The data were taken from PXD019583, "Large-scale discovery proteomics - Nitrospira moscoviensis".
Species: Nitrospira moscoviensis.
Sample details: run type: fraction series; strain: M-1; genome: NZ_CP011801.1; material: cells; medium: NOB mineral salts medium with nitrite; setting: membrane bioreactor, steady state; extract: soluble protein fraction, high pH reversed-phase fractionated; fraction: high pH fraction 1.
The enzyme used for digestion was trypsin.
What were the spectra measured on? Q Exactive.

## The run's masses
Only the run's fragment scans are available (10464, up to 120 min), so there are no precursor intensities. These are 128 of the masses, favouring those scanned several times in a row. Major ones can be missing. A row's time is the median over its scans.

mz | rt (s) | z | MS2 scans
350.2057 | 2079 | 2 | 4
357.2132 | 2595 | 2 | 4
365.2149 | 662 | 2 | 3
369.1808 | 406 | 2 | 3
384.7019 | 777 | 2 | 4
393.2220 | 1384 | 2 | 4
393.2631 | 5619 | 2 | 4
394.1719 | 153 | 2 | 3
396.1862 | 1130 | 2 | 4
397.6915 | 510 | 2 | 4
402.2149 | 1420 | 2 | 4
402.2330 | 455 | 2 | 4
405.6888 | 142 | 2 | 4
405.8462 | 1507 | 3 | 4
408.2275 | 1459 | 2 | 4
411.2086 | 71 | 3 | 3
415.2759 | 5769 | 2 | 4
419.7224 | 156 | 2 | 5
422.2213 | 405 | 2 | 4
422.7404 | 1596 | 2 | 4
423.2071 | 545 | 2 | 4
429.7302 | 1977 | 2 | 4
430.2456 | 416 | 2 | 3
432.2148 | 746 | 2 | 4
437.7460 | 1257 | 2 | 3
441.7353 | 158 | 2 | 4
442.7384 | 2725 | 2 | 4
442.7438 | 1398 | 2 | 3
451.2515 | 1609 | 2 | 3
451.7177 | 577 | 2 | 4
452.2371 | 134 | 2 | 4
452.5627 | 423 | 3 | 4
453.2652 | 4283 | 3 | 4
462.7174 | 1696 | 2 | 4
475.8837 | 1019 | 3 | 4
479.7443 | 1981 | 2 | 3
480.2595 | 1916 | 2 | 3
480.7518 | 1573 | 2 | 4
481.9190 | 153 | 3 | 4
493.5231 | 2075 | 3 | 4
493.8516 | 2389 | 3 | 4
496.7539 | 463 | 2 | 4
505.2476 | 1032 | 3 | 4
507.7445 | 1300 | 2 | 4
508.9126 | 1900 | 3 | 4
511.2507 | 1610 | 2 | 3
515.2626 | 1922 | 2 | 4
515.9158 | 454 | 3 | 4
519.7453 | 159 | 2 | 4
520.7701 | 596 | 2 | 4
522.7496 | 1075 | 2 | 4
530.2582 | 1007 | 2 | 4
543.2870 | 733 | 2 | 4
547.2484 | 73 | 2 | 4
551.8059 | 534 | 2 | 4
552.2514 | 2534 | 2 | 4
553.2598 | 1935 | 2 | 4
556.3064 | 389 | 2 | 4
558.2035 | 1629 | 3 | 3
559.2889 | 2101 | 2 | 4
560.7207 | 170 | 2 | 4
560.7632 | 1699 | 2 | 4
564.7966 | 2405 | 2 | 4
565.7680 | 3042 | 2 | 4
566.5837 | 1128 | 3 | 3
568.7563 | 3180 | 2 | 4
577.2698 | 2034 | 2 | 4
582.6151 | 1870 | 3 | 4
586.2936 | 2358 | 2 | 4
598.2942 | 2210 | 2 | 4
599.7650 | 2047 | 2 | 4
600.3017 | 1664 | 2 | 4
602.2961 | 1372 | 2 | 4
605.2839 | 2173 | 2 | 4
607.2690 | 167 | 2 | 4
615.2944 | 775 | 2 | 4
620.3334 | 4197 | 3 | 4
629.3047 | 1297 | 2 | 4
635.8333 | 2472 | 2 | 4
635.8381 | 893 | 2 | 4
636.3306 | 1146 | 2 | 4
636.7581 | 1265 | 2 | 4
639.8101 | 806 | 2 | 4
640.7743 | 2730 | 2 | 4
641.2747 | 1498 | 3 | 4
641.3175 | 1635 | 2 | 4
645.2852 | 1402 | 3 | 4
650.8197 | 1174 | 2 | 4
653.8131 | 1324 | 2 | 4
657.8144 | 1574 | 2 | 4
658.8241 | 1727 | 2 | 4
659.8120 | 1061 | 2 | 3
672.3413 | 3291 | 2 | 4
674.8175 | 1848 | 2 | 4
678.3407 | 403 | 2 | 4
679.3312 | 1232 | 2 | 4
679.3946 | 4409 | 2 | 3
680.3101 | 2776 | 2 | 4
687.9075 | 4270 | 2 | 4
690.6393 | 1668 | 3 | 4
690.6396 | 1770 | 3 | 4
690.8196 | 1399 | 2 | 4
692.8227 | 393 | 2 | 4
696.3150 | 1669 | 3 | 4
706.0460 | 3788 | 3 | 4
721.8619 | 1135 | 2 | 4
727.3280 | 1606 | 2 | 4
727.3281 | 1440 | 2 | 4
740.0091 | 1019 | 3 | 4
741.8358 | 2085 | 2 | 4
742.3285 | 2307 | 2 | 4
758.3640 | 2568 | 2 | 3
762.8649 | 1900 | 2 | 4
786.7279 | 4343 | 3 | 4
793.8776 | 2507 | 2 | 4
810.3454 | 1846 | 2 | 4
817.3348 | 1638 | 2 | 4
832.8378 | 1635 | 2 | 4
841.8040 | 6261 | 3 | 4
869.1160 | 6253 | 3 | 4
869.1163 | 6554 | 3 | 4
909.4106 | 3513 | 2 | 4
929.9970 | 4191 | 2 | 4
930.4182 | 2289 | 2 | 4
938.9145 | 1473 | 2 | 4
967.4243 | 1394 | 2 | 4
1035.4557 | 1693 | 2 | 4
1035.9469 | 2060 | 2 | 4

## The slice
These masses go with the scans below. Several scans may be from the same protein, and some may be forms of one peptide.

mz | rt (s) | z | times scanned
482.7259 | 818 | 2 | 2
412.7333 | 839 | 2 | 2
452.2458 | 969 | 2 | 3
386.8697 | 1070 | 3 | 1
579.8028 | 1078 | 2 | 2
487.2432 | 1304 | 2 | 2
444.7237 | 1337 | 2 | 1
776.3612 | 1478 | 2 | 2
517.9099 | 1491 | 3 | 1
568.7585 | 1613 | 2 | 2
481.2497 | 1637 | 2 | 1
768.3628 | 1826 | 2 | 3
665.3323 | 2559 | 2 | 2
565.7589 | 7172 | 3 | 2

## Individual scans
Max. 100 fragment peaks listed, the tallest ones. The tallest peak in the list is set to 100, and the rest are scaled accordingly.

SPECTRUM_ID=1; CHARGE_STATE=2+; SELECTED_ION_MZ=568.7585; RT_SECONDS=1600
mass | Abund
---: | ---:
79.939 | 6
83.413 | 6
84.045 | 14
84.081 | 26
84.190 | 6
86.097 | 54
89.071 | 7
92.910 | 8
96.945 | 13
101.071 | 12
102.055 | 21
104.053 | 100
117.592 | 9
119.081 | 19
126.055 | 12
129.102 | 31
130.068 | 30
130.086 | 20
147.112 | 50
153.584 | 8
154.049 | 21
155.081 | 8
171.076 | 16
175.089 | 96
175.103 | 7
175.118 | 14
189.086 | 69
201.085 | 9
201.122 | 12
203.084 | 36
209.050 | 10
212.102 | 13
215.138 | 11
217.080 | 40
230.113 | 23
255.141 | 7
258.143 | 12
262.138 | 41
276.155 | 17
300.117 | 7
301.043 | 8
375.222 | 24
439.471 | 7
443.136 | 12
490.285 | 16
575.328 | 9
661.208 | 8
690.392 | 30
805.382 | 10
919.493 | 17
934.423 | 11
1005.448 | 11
Assigned peaks: 104.053: imm M; 175.089: a(2); 189.086: int DT-28; 86.097: imm L/I; 147.112: y(1); 262.138: y(2); 217.080: int DT; 203.084: b(2); 129.102: y(1)-18; 84.081: imm K-17; 375.222: y(3); 102.055: imm E; 130.086: y(1)-17; 84.045: imm E-18; 201.122: int TV; 934.423: y(8); 805.382: y(7); 201.085: int AE; 575.328: y(5)
Matches:
1. MAEDDTVIDK 0.99
Source protein: Iron-sulfur cluster insertion protein ErpA 2 (erpA, A0A0K2GHP6)

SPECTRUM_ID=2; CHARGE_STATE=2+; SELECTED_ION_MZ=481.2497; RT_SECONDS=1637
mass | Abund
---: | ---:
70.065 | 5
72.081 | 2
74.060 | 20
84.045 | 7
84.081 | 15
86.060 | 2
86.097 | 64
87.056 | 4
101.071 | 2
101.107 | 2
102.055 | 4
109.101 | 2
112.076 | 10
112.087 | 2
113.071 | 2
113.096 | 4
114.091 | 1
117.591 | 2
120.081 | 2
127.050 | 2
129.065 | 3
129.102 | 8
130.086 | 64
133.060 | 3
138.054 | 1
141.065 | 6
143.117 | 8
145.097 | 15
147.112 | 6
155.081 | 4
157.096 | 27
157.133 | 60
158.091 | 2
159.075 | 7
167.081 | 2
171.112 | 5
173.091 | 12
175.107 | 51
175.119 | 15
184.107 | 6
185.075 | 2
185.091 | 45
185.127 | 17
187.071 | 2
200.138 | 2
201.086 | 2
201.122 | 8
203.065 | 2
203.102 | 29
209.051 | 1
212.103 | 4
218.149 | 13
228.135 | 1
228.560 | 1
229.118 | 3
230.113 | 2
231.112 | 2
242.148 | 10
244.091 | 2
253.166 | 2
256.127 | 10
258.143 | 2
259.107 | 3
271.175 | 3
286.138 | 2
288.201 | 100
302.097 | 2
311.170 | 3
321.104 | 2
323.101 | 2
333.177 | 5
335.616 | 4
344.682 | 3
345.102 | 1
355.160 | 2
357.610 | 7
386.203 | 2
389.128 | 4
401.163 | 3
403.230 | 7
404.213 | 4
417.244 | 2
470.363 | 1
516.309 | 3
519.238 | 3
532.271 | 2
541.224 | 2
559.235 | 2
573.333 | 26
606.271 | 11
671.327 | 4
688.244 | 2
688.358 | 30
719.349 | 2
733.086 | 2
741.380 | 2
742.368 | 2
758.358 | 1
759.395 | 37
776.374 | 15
Assigned peaks: 288.201: y(2); 86.097: imm L/I; 175.107: a(2); 185.091: b(2)-18; 759.395: y(7); 688.358: y(6); 203.102: b(2); 573.333: y(5); 74.060: a(1); 145.097: int TA-28; 175.119: y(1); 173.091: int TA; 256.127: b(3)-18; 201.122: int LD-28; 143.117: int GL-28; 159.075: int AN[Deamidated]-28; 403.230: y(3); 171.112: int GL; 155.081: int TA-18; 671.327: y(6)-17; 271.175: y(2)-17; 229.118: int LD; 401.163: int N[Deamidated]GLD; 516.309: y(4); 344.682: y(6)^2; 244.091: int AN[Deamidated]G; 286.138: int N[Deamidated]GL; 158.091: y(1)-17; 386.203: y(3)-17; 187.071: int AN[Deamidated]; 112.087: imm R-17; 742.368: y(7)-17; 741.380: y(7)-18
Matches:
1. TTAN[Deamidated]GLDIR 0.99
Source protein: Daunorubicin/doxorubicin resistance ATP-binding protein DrrA (drrA, A0A0K2G7I3)

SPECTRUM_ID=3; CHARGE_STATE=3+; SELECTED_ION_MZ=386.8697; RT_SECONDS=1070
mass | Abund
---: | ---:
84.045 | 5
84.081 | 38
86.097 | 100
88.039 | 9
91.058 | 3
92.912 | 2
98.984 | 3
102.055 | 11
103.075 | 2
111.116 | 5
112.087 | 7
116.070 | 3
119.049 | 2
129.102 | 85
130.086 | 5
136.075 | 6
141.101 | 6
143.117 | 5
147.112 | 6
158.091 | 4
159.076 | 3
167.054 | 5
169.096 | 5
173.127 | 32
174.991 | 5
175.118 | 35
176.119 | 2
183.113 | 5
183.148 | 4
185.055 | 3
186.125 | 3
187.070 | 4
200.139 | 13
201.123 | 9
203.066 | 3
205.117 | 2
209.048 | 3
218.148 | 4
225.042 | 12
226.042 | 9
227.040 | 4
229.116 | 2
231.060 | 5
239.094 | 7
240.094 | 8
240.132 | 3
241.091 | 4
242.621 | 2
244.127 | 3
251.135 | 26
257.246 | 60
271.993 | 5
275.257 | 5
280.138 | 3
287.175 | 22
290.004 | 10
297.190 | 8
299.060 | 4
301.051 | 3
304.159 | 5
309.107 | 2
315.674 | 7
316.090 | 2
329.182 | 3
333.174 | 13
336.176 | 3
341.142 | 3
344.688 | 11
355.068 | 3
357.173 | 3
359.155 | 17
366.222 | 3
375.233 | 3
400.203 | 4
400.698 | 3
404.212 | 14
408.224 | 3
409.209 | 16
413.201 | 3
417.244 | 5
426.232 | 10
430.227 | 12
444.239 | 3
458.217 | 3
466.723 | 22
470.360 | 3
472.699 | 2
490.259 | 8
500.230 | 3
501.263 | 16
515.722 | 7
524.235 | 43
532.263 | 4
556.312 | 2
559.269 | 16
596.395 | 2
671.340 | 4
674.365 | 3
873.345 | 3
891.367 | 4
Assigned peaks: 86.097: imm L/I; 84.081: imm K-17; 173.127: a(2); 251.135: y(5)^2; 359.155: int KDD; 559.269: b(5); 501.263: y(5); 404.212: y(4); 333.174: y(3); 102.055: imm E; 426.232: b(4)-18; 88.039: imm D; 201.123: b(2); 297.190: int PAK; 84.045: imm E-18; 183.113: b(2)-18; 187.070: y(2)-18; 329.182: int AKE; 280.138: b(5)^2; 444.239: b(4); 242.621: y(5)-17^2
Matches:
1. SIKDDVPAKEG 0.99
Source protein: Daunorubicin/doxorubicin resistance ATP-binding protein DrrA (drrA, A0A0K2G7I3)

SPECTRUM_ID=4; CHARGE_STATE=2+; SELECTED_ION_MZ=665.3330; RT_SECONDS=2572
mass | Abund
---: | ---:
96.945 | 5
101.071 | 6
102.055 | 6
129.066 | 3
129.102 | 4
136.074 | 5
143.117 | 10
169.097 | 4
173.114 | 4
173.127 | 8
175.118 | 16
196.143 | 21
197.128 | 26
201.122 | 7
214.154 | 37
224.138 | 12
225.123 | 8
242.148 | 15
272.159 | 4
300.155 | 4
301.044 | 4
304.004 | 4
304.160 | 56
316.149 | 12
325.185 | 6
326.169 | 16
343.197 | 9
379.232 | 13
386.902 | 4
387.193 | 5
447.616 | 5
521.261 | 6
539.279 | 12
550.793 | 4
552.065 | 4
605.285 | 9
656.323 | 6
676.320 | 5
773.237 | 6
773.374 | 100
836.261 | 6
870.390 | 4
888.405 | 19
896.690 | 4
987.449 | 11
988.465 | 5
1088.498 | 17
Assigned peaks: 773.374: y(7); 304.160: y(2); 214.154: a(2); 888.405: y(8); 175.118: y(1); 326.169: b(3)-17; 242.148: b(2); 316.149: int TVD; 224.138: b(2)-18; 539.279: b(5)-18; 605.285: y(5); 343.197: b(3); 225.123: b(2)-17; 173.127: int TV-28; 201.122: int TV; 102.055: imm E; 101.071: a(1); 325.185: b(3)-18; 656.323: precursor-18^2; 676.320: y(6); 387.193: y(7)^2; 169.097: int PA; 870.390: y(8)-18
Matches:
1. QLTVDPASVDER 0.99
Source protein: Novel STAND NTPase 5 domain-containing protein (NITMOv2_0746, A0A0K2G995)

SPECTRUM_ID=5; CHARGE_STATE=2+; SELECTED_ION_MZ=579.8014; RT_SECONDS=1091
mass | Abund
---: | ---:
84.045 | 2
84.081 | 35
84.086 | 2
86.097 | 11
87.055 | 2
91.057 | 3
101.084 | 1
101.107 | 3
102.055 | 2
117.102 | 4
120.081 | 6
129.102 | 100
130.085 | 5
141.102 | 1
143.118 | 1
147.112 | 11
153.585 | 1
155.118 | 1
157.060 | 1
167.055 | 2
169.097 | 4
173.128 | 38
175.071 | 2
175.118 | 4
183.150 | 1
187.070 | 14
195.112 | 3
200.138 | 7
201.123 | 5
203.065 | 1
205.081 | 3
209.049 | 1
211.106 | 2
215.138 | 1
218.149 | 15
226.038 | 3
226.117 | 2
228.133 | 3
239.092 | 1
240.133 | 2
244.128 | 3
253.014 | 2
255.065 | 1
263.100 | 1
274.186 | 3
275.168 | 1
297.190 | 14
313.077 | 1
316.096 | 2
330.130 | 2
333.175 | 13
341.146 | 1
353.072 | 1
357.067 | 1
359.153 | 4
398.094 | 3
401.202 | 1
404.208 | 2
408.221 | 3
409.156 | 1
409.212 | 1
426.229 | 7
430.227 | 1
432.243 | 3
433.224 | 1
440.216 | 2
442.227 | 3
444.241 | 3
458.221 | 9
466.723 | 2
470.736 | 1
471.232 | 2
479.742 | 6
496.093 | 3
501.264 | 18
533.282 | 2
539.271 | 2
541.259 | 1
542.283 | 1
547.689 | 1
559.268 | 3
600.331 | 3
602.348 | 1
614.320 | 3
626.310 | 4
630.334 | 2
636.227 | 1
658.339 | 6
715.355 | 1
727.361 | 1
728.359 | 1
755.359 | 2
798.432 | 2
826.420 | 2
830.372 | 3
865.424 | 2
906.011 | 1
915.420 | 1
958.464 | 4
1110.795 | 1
The same neutral mass as scan 3, in a different charge state and at about the same time. Recurring here: scan 3's b(2), b(4), b(5), y(3), y(4) and y(5).
Assigned peaks: 173.128: a(2); 84.081: imm K-17; 501.264: y(5); 297.190: int PAK; 187.070: y(2)-18; 333.175: y(3); 86.097: imm L/I; 458.221: int KDDV; 426.229: b(4)-18; 658.339: b(6); 479.742: y(9)^2; 201.123: b(2); 359.153: int KDD; 958.464: y(9); 101.107: imm K; 559.268: b(5); 600.331: y(6); 205.081: y(2); 444.241: b(4); 830.372: y(8); 84.045: imm E-18; 826.420: b(8); 404.208: y(4); 471.232: y(9)-17^2; 533.282: b(10)-18^2; 102.055: imm E; 330.130: int DDV; 798.432: a(8); 715.355: y(7); 542.283: b(10)^2; 541.259: b(5)-18; 470.736: y(9)-18^2
Matches:
1. SIKDDVPAKEG 0.99
Source protein: Daunorubicin/doxorubicin resistance ATP-binding protein DrrA (drrA, A0A0K2G7I3)

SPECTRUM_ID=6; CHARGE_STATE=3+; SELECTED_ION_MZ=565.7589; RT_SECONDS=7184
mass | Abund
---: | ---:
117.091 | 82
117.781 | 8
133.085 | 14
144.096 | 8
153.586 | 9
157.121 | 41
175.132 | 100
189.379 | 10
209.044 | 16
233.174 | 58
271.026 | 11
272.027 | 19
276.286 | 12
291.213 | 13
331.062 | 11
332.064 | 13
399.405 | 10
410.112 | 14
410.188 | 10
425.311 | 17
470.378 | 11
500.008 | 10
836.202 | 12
Assigned peaks: nothing assigned
Matches: unknown

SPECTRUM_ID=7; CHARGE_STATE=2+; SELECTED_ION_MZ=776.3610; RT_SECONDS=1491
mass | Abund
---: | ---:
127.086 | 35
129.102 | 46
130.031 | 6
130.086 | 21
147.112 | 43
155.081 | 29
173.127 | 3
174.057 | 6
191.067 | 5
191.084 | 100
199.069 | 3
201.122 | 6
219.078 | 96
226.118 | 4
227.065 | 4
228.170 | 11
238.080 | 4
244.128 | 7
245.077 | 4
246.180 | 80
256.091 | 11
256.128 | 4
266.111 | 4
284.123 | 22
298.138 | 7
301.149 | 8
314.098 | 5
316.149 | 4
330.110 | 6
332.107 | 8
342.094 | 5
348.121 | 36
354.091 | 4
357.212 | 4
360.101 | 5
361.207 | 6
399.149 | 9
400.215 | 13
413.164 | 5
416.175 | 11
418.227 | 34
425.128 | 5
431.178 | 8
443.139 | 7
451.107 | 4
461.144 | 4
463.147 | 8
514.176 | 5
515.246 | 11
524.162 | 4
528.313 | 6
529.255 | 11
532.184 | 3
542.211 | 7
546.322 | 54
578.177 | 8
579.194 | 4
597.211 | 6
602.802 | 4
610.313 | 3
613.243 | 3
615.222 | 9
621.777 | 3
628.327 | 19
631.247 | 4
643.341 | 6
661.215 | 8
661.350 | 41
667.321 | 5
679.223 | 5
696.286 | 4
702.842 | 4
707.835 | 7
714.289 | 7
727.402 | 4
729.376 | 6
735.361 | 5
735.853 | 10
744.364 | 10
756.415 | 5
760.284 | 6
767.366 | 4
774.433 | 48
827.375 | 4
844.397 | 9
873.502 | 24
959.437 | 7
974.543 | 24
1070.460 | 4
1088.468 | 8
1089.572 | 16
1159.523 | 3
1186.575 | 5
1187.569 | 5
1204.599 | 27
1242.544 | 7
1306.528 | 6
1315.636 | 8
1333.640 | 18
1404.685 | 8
Assigned peaks: 191.084: a(2); 219.078: b(2); 246.180: y(2); 546.322: y(5); 774.433: y(7); 129.102: y(1)-18; 147.112: y(1); 661.350: y(6); 348.121: b(3); 418.227: y(4); 155.081: b(2)-64; 1204.599: y(11); 873.502: y(8); 974.543: y(9); 284.123: b(3)-64; 130.086: y(1)-17; 1333.640: y(12); 1089.572: y(10); 400.215: y(4)-18; 228.170: y(2)-18; 416.175: int DKGD; 744.364: precursor-64^2; 399.149: b(4)-64; 615.222: b(6)-64; 332.107: int DDT; 301.149: int DKG; 661.215: b(6)-18; 431.178: int DDTV; 1315.636: y(12)-18; 463.147: b(4); 578.177: b(5); 1404.685: y(13); 714.289: b(7)-64; 1242.544: b(12)-64; 244.128: int DK; 298.138: int DTV-18; 643.341: y(6)-18; 361.207: y(3); 1306.528: b(12); 528.313: y(5)-18; 201.122: int TV; 760.284: b(7)-18; 330.110: b(3)-18; 667.321: y(12)^2; 1187.569: y(11)-17; 314.098: int DDT-18; 360.101: int EDD; 756.415: y(7)-18; 514.176: b(5)-64; 679.223: b(6); 342.094: int EDD-18; 602.802: y(11)^2; 357.212: int IDK; 702.842: y(13)^2; 227.065: int ED-18; 827.375: b(8)-64; 245.077: int ED; 316.149: int DTV; 173.127: int TV-28
Matches:
1. M[Oxidation]AEDDTVIDKGDVK 0.99
Source protein: Iron-sulfur cluster insertion protein ErpA 2 (erpA, A0A0K2GHP6)

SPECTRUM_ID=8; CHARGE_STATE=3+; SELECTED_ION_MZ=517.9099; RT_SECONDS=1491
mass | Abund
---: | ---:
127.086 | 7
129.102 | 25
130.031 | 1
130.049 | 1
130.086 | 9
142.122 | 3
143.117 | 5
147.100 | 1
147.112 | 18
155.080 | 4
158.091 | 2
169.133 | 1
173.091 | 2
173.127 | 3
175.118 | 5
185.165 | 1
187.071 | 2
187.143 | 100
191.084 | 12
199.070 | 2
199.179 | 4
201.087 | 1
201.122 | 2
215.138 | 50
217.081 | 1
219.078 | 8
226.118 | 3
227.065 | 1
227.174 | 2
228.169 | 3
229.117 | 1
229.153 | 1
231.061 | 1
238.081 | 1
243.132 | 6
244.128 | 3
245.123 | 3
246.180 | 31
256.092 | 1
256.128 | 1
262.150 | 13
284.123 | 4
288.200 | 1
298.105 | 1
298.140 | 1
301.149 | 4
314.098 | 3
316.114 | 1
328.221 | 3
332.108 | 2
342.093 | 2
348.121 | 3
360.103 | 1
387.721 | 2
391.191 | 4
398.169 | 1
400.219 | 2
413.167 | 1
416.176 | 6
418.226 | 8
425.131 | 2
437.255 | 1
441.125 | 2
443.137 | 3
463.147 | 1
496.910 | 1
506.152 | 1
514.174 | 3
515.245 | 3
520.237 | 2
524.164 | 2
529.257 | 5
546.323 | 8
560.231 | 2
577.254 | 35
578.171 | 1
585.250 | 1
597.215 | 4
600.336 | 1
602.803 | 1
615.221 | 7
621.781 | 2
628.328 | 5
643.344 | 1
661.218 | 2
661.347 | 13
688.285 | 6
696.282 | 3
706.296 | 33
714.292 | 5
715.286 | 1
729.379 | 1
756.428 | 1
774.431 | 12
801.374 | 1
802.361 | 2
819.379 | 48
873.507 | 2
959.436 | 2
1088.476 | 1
The same neutral mass as scan 7, in a different charge state and at about the same time. Shared peaks include that scan's y(1), y(2), y(4), y(5), y(6), y(7), y(8) and y(11)^2.
Assigned peaks: 246.180: y(2); 129.102: y(1)-18; 147.112: y(1); 661.347: y(6); 191.084: a(2); 774.431: y(7); 130.086: y(1)-17; 546.323: y(5); 219.078: b(2); 418.226: y(4); 615.221: b(6)-64; 416.176: int DKGD; 714.292: b(7)-64; 284.123: b(3)-64; 301.149: int DKG; 155.080: b(2)-64; 514.174: b(5)-64; 228.169: y(2)-18; 348.121: b(3); 314.098: int DDT-18; 332.108: int DDT; 873.507: y(8); 387.721: y(7)^2; 400.219: y(4)-18; 342.093: int EDD-18; 661.218: b(6)-18; 316.114: int AED; 643.344: y(6)-18; 437.255: y(8)^2; 360.103: int EDD; 602.803: y(11)^2; 578.171: b(5); 756.428: y(7)-18; 229.153: y(2)-17; 463.147: b(4)
Matches:
1. M[Oxidation]AEDDTVIDKGDVK 0.99
Source protein: Iron-sulfur cluster insertion protein ErpA 2 (erpA, A0A0K2GHP6)

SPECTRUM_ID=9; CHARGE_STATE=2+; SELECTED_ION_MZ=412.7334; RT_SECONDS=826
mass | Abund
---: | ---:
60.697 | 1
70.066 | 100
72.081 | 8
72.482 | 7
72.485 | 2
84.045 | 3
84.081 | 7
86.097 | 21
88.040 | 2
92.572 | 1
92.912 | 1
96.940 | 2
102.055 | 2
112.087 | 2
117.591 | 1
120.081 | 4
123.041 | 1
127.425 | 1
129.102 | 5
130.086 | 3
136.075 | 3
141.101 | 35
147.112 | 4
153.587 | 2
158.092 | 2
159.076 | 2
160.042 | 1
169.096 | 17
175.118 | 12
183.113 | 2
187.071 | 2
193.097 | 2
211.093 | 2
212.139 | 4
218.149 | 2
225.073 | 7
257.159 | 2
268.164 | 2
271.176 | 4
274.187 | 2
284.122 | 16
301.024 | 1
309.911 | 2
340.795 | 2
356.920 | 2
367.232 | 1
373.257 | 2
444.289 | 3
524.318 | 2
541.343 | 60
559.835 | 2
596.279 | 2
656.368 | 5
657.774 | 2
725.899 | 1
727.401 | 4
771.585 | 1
Assigned peaks: 70.066: imm P; 541.343: y(5); 141.101: a(2); 169.096: b(2); 284.122: b(3); 175.118: y(1); 72.081: imm V; 656.368: y(6); 271.176: y(5)^2; 727.401: y(7); 444.289: y(4); 88.040: imm D; 187.071: int AD; 158.092: y(1)-17; 159.076: int AD-28; 274.187: y(2); 373.257: y(3); 524.318: y(5)-17; 268.164: int PAV; 257.159: y(2)-17; 112.087: imm R-17; 367.232: int PAVV
Matches:
1. PADPAVVR 0.99
Source protein: DUF86 domain-containing protein (NITMOv2_2742, A0A0K2GEW4)

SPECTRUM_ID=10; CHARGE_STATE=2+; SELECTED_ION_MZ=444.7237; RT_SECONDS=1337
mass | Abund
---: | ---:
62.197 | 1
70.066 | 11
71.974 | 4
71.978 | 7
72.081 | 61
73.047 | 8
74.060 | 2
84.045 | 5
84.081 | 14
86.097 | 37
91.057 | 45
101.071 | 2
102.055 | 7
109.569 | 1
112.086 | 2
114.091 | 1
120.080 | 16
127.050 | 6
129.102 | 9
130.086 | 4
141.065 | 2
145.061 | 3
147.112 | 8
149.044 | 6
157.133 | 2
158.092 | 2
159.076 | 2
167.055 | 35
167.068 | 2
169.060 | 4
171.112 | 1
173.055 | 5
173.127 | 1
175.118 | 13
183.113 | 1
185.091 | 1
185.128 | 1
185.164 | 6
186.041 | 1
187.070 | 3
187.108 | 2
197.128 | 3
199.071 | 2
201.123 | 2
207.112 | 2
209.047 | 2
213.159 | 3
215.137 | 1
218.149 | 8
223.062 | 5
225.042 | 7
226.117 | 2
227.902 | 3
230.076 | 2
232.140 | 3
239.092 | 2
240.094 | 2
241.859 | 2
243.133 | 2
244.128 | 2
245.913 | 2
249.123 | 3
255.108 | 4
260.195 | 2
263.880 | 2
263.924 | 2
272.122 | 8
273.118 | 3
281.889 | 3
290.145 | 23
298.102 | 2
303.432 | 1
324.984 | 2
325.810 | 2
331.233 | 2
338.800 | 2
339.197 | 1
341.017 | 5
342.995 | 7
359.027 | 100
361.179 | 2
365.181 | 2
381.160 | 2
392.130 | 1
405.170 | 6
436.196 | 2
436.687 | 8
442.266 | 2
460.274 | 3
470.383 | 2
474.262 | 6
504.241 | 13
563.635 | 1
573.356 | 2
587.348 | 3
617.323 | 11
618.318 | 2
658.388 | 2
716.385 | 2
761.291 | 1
Assigned peaks: 72.081: imm V; 86.097: imm L/I; 290.145: y(2); 175.118: y(1); 504.241: y(4); 617.323: y(5); 272.122: b(3); 405.170: y(3); 173.055: b(2); 273.118: y(2)-17; 145.061: a(2); 244.128: a(3); 158.092: y(1)-17; 112.086: imm R-17; 716.385: y(6)
Matches:
1. GDVLVDDR 0.99
Source protein: Dihydrolipoyl dehydrogenase (lpd, A0A0K2GBB3)

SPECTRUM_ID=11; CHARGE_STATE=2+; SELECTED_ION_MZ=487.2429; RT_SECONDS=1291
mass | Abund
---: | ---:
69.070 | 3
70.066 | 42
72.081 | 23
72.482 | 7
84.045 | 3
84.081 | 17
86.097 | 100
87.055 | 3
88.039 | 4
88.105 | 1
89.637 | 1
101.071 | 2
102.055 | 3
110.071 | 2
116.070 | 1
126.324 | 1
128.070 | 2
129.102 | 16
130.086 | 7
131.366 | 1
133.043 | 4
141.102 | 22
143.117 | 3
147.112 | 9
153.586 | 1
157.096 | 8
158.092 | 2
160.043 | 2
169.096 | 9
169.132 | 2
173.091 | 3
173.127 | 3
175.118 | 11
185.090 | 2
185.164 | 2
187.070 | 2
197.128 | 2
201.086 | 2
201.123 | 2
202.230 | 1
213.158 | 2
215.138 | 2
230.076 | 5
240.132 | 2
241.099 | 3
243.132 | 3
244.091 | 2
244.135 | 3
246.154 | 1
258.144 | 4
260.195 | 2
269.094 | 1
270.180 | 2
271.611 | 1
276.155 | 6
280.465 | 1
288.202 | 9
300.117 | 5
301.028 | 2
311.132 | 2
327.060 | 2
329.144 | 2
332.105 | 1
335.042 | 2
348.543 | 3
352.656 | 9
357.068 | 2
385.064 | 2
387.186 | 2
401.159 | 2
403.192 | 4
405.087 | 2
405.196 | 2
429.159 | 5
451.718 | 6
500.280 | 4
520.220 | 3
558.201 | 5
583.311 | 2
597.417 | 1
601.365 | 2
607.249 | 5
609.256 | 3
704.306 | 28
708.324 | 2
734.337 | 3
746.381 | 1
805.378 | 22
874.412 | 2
Assigned peaks: 86.097: imm L/I; 70.066: imm P; 704.306: y(6); 72.081: imm V; 84.081: imm K-17; 129.102: a(2); 147.112: y(1); 352.656: y(6)^2; 157.096: b(2); 130.086: y(1)-17; 276.155: y(2); 607.249: y(5); 429.159: int PSDE; 558.201: int PSDEE; 300.117: int PSD; 88.039: imm D; 258.144: y(2)-18; 102.055: imm E; 84.045: imm E-18; 520.220: y(4); 270.180: b(3); 405.196: y(3); 185.090: int PS; 874.412: y(8); 387.186: y(3)-18; 332.105: int SDE
Matches:
1. VGIPSDEEK 0.99
Source protein: Novel STAND NTPase 5 domain-containing protein (NITMOv2_0746, A0A0K2G995)

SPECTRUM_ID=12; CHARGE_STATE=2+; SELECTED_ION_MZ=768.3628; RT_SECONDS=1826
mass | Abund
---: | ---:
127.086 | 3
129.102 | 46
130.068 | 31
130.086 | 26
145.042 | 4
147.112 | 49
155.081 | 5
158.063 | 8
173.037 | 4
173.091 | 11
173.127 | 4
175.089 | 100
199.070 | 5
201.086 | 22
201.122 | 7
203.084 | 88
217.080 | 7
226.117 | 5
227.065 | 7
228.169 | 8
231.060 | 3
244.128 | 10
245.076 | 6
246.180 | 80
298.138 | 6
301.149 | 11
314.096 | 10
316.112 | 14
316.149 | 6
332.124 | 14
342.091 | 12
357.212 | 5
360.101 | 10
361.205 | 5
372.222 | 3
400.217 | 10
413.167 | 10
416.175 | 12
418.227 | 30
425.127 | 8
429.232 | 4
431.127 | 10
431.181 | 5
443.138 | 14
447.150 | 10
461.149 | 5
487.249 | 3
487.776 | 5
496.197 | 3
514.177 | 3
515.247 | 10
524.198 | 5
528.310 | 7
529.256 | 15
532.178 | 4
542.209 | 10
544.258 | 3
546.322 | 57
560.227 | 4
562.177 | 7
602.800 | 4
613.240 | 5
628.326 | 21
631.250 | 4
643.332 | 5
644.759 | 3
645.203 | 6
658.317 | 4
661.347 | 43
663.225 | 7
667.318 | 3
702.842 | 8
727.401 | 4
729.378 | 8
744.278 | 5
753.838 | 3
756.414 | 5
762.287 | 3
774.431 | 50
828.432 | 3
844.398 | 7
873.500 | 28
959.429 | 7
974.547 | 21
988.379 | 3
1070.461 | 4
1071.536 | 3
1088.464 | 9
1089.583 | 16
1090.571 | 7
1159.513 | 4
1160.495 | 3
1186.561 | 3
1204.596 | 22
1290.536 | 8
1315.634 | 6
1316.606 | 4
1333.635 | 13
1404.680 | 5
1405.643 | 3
Relative to scan 7, this peptide measures about 16.00 Da lighter. The peaks in common include scan 7's y(9), y(10), y(11), y(11)^2, y(12), y(12)^2, y(13) and y(13)^2. Moved by the same mass: scan 7's b(2) to 203.084, b(3) to 332.124, b(4) to 447.150, b(5) to 562.177, b(6) to 663.225.
Assigned peaks: 175.089: a(2); 203.084: b(2); 246.180: y(2); 546.322: y(5); 774.431: y(7); 147.112: y(1); 129.102: y(1)-18; 661.347: y(6); 418.227: y(4); 873.500: y(8); 130.086: y(1)-17; 201.086: int AE; 1204.596: y(11); 974.547: y(9); 1089.583: y(10); 316.112: int AED; 332.124: b(3); 1333.635: y(12); 416.175: int DKGD; 342.091: int EDD-18; 301.149: int DKG; 173.091: int AE-28; 447.150: b(4); 400.217: y(4)-18; 244.128: int DK; 360.101: int EDD; 702.842: y(13)^2; 228.169: y(2)-18; 1290.536: b(12); 201.122: int TV; 528.310: y(5)-18; 217.080: int DT; 562.177: b(5); 663.225: b(6); 227.065: int ED-18; 245.076: int ED; 298.138: int DTV-18; 1315.634: y(12)-18; 316.149: int DTV; 461.149: int EDDT; 756.414: y(7)-18; 199.070: int DT-18; 744.278: b(7)-18; 1404.680: y(13); 361.205: y(3); 643.332: y(6)-18; 357.212: int IDK; 487.776: y(9)^2; 658.317: y(12)-18^2; 173.127: int TV-28; 602.800: y(11)^2; 1316.606: y(12)-17; 429.232: int DTVI; 667.318: y(12)^2; 762.287: b(7); 231.060: int DD
Matches:
1. MAEDDTVIDKGDVK 0.99
Source protein: Iron-sulfur cluster insertion protein ErpA 2 (erpA, A0A0K2GHP6)

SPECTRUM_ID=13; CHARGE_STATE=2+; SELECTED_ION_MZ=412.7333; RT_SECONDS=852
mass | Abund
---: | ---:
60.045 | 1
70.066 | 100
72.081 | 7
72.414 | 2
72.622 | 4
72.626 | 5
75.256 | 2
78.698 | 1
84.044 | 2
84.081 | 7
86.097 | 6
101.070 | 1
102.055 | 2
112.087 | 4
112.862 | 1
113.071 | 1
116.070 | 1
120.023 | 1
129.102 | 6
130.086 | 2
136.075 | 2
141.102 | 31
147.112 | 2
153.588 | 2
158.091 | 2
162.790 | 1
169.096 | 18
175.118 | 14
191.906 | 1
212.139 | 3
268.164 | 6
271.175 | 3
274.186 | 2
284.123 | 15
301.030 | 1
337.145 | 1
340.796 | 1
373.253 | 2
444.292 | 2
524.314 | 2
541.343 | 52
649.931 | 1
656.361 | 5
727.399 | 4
Same precursor as scan 9 and at about the same time. The peaks in common include that scan's b(3), y(1), y(2), y(3), y(4), y(5), y(5)^2 and y(7).
Assigned peaks: 70.066: imm P; 541.343: y(5); 141.102: a(2); 169.096: b(2); 284.123: b(3); 175.118: y(1); 72.081: imm V; 268.164: int PAV; 112.087: imm R-17; 727.399: y(7); 271.175: y(5)^2; 158.091: y(1)-17; 444.292: y(4); 524.314: y(5)-17; 274.186: y(2); 373.253: y(3)
Matches:
1. PADPAVVR 0.99
Source protein: DUF86 domain-containing protein (NITMOv2_2742, A0A0K2GEW4)

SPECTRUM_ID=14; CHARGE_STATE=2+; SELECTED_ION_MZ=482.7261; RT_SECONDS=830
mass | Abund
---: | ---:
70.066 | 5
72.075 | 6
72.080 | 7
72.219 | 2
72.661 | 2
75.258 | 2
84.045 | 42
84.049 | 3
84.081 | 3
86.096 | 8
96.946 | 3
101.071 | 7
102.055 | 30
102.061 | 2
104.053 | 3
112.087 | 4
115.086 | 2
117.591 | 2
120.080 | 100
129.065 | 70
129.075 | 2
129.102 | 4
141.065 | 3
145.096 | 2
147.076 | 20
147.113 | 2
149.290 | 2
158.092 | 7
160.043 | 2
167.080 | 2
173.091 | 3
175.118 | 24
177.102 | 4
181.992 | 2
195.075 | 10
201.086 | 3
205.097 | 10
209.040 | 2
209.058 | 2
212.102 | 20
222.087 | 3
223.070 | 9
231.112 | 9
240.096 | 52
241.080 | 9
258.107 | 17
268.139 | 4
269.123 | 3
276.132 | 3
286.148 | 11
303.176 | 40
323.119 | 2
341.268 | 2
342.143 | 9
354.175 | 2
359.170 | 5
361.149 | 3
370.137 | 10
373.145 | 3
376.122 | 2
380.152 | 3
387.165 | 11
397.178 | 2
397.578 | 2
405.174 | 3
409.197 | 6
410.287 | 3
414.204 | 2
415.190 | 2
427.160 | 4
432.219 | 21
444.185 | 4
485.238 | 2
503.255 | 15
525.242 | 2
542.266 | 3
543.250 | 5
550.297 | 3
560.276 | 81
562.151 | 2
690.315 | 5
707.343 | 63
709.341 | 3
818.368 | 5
Assigned peaks: 120.080: imm F; 560.276: y(5); 129.065: int GA; 707.343: y(6); 240.096: b(2)-18; 84.045: imm E-18; 303.176: y(2); 102.055: a(1); 175.118: y(1); 432.219: y(3); 258.107: b(2); 503.255: y(4); 387.165: b(3)-18; 286.148: y(2)-17; 205.097: int FG; 241.080: b(2)-17; 101.071: imm Q; 158.092: y(1)-17; 409.197: y(7)-18^2; 690.315: y(6)-17; 818.368: y(7)-17; 543.250: y(5)-17; 177.102: int FG-28; 112.087: imm R-17; 444.185: b(4)-18; 173.091: int AE-28; 405.174: b(3); 276.132: int QF; 542.266: y(5)-18; 201.086: int AE; 414.204: y(3)-18; 354.175: y(6)^2; 415.190: y(3)-17
Matches:
1. EQFGAEQR 0.99
Source protein: Uncharacterized protein (NITMOv2_1145, A0A0K2G9C9)

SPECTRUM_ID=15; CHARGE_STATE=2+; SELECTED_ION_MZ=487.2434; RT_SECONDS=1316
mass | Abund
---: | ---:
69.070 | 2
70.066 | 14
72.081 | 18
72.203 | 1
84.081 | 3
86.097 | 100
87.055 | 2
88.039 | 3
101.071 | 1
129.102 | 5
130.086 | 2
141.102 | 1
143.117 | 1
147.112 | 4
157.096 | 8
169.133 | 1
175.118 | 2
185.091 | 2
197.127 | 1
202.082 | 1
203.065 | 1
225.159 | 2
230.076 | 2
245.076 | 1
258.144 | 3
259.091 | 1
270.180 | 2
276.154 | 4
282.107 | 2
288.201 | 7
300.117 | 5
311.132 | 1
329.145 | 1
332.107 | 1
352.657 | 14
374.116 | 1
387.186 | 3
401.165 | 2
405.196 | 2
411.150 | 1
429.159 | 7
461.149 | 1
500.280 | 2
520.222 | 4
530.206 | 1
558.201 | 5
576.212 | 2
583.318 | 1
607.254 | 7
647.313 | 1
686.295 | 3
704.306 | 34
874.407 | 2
Same precursor as scan 11 and at about the same time. Shared peaks include scan 11's y(1), y(2), y(3), y(4), y(5), y(6), y(6)^2 and y(8).
Assigned peaks: 86.097: imm L/I; 704.306: y(6); 72.081: imm V; 70.066: imm P; 352.657: y(6)^2; 157.096: b(2); 607.254: y(5); 429.159: int PSDE; 129.102: a(2); 300.117: int PSD; 558.201: int PSDEE; 147.112: y(1); 276.154: y(2); 520.222: y(4); 258.144: y(2)-18; 387.186: y(3)-18; 88.039: imm D; 84.081: imm K-17; 686.295: y(6)-18; 270.180: b(3); 874.407: y(8); 130.086: y(1)-17; 405.196: y(3); 185.091: int PS; 282.107: int PSD-18; 245.076: int DE; 203.065: int SD; 374.116: int DEE; 259.091: int EE; 461.149: int SDEE; 332.107: int SDE
Matches:
1. VGIPSDEEK 0.99
Source protein: Novel STAND NTPase 5 domain-containing protein (NITMOv2_0746, A0A0K2G995)

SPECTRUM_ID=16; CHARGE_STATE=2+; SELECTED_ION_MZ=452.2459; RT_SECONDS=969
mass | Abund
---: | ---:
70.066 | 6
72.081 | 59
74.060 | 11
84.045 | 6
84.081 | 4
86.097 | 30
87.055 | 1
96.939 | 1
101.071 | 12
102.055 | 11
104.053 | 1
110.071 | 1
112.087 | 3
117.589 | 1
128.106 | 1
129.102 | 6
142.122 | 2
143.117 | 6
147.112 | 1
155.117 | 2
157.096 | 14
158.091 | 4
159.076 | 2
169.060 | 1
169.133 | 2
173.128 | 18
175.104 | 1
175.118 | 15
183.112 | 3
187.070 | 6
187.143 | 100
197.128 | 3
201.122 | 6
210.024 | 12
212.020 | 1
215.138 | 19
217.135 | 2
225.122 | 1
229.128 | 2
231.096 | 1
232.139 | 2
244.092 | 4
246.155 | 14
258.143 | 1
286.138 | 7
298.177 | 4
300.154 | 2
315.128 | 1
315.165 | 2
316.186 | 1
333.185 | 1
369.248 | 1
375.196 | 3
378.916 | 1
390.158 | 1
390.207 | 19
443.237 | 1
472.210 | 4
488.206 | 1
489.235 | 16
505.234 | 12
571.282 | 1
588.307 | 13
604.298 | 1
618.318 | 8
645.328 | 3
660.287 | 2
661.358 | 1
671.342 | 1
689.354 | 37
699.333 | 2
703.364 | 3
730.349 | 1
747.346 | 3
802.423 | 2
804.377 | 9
Assigned peaks: 187.143: a(2); 72.081: imm V; 689.354: y(6); 86.097: imm L/I; 215.138: b(2); 173.128: int TV-28; 489.235: y(4); 175.118: y(1); 246.155: y(2); 588.307: y(5); 74.060: a(1); 102.055: imm E; 201.122: int TV; 84.045: imm E-18; 158.091: y(1)-17; 244.092: int NE; 472.210: y(4)-17; 298.177: b(3)-18; 197.128: b(2)-18; 183.112: int TV-18; 375.196: y(3); 112.087: imm R-17; 229.128: y(2)-17; 315.165: int TVN; 443.237: precursor-18^2; 87.055: imm N; 315.128: int NEA; 571.282: y(5)-17; 316.186: b(3); 671.342: y(6)-18
Matches:
1. TLTVNEAR 0.99
Source protein: Putative RNA-binding protein RbpA (rbpA, A0A0K2GGK5)

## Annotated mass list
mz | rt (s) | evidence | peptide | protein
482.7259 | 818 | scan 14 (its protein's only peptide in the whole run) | EQFGAEQR | Uncharacterized protein (A0A0K2G9C9) (rests on one peptide)
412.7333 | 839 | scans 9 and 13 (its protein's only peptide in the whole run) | PADPAVVR | DUF86 domain-containing protein (A0A0K2GEW4) (rests on one peptide)
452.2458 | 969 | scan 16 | TLTVNEAR | rbpA
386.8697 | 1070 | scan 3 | SIKDDVPAKEG | drrA
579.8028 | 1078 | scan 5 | SIKDDVPAKEG | drrA
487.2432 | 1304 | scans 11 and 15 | VGIPSDEEK | Novel STAND NTPase 5 domain-containing protein (A0A0K2G995)
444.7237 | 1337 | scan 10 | GDVLVDDR | lpd
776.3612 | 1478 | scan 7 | M[Oxidation]AEDDTVIDKGDVK | erpA
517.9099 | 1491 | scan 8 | M[Oxidation]AEDDTVIDKGDVK | erpA
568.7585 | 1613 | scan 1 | MAEDDTVIDK | erpA
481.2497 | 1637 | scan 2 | TTAN[Deamidated]GLDIR | drrA
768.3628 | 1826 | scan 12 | MAEDDTVIDKGDVK | erpA
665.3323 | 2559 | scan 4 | QLTVDPASVDER | Novel STAND NTPase 5 domain-containing protein (A0A0K2G995)
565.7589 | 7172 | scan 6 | unknown | -

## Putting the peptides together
- Scans 1, 7, 8 and 12: 2 peptides of Iron-sulfur cluster insertion protein ErpA 2 (erpA, A0A0K2GHP6). These scans cover residues 47-60 of its 106 residues.
- Scans 2, 3 and 5: 2 peptides of Daunorubicin/doxorubicin resistance ATP-binding protein DrrA (drrA, A0A0K2G7I3). These scans cover residues 261-269 and 312-322 of its 322 residues.
- Scans 4, 11 and 15: 2 peptides of Novel STAND NTPase 5 domain-containing protein (NITMOv2_0746, A0A0K2G995). These scans cover residues 102-113 and 783-791 of its 836 residues.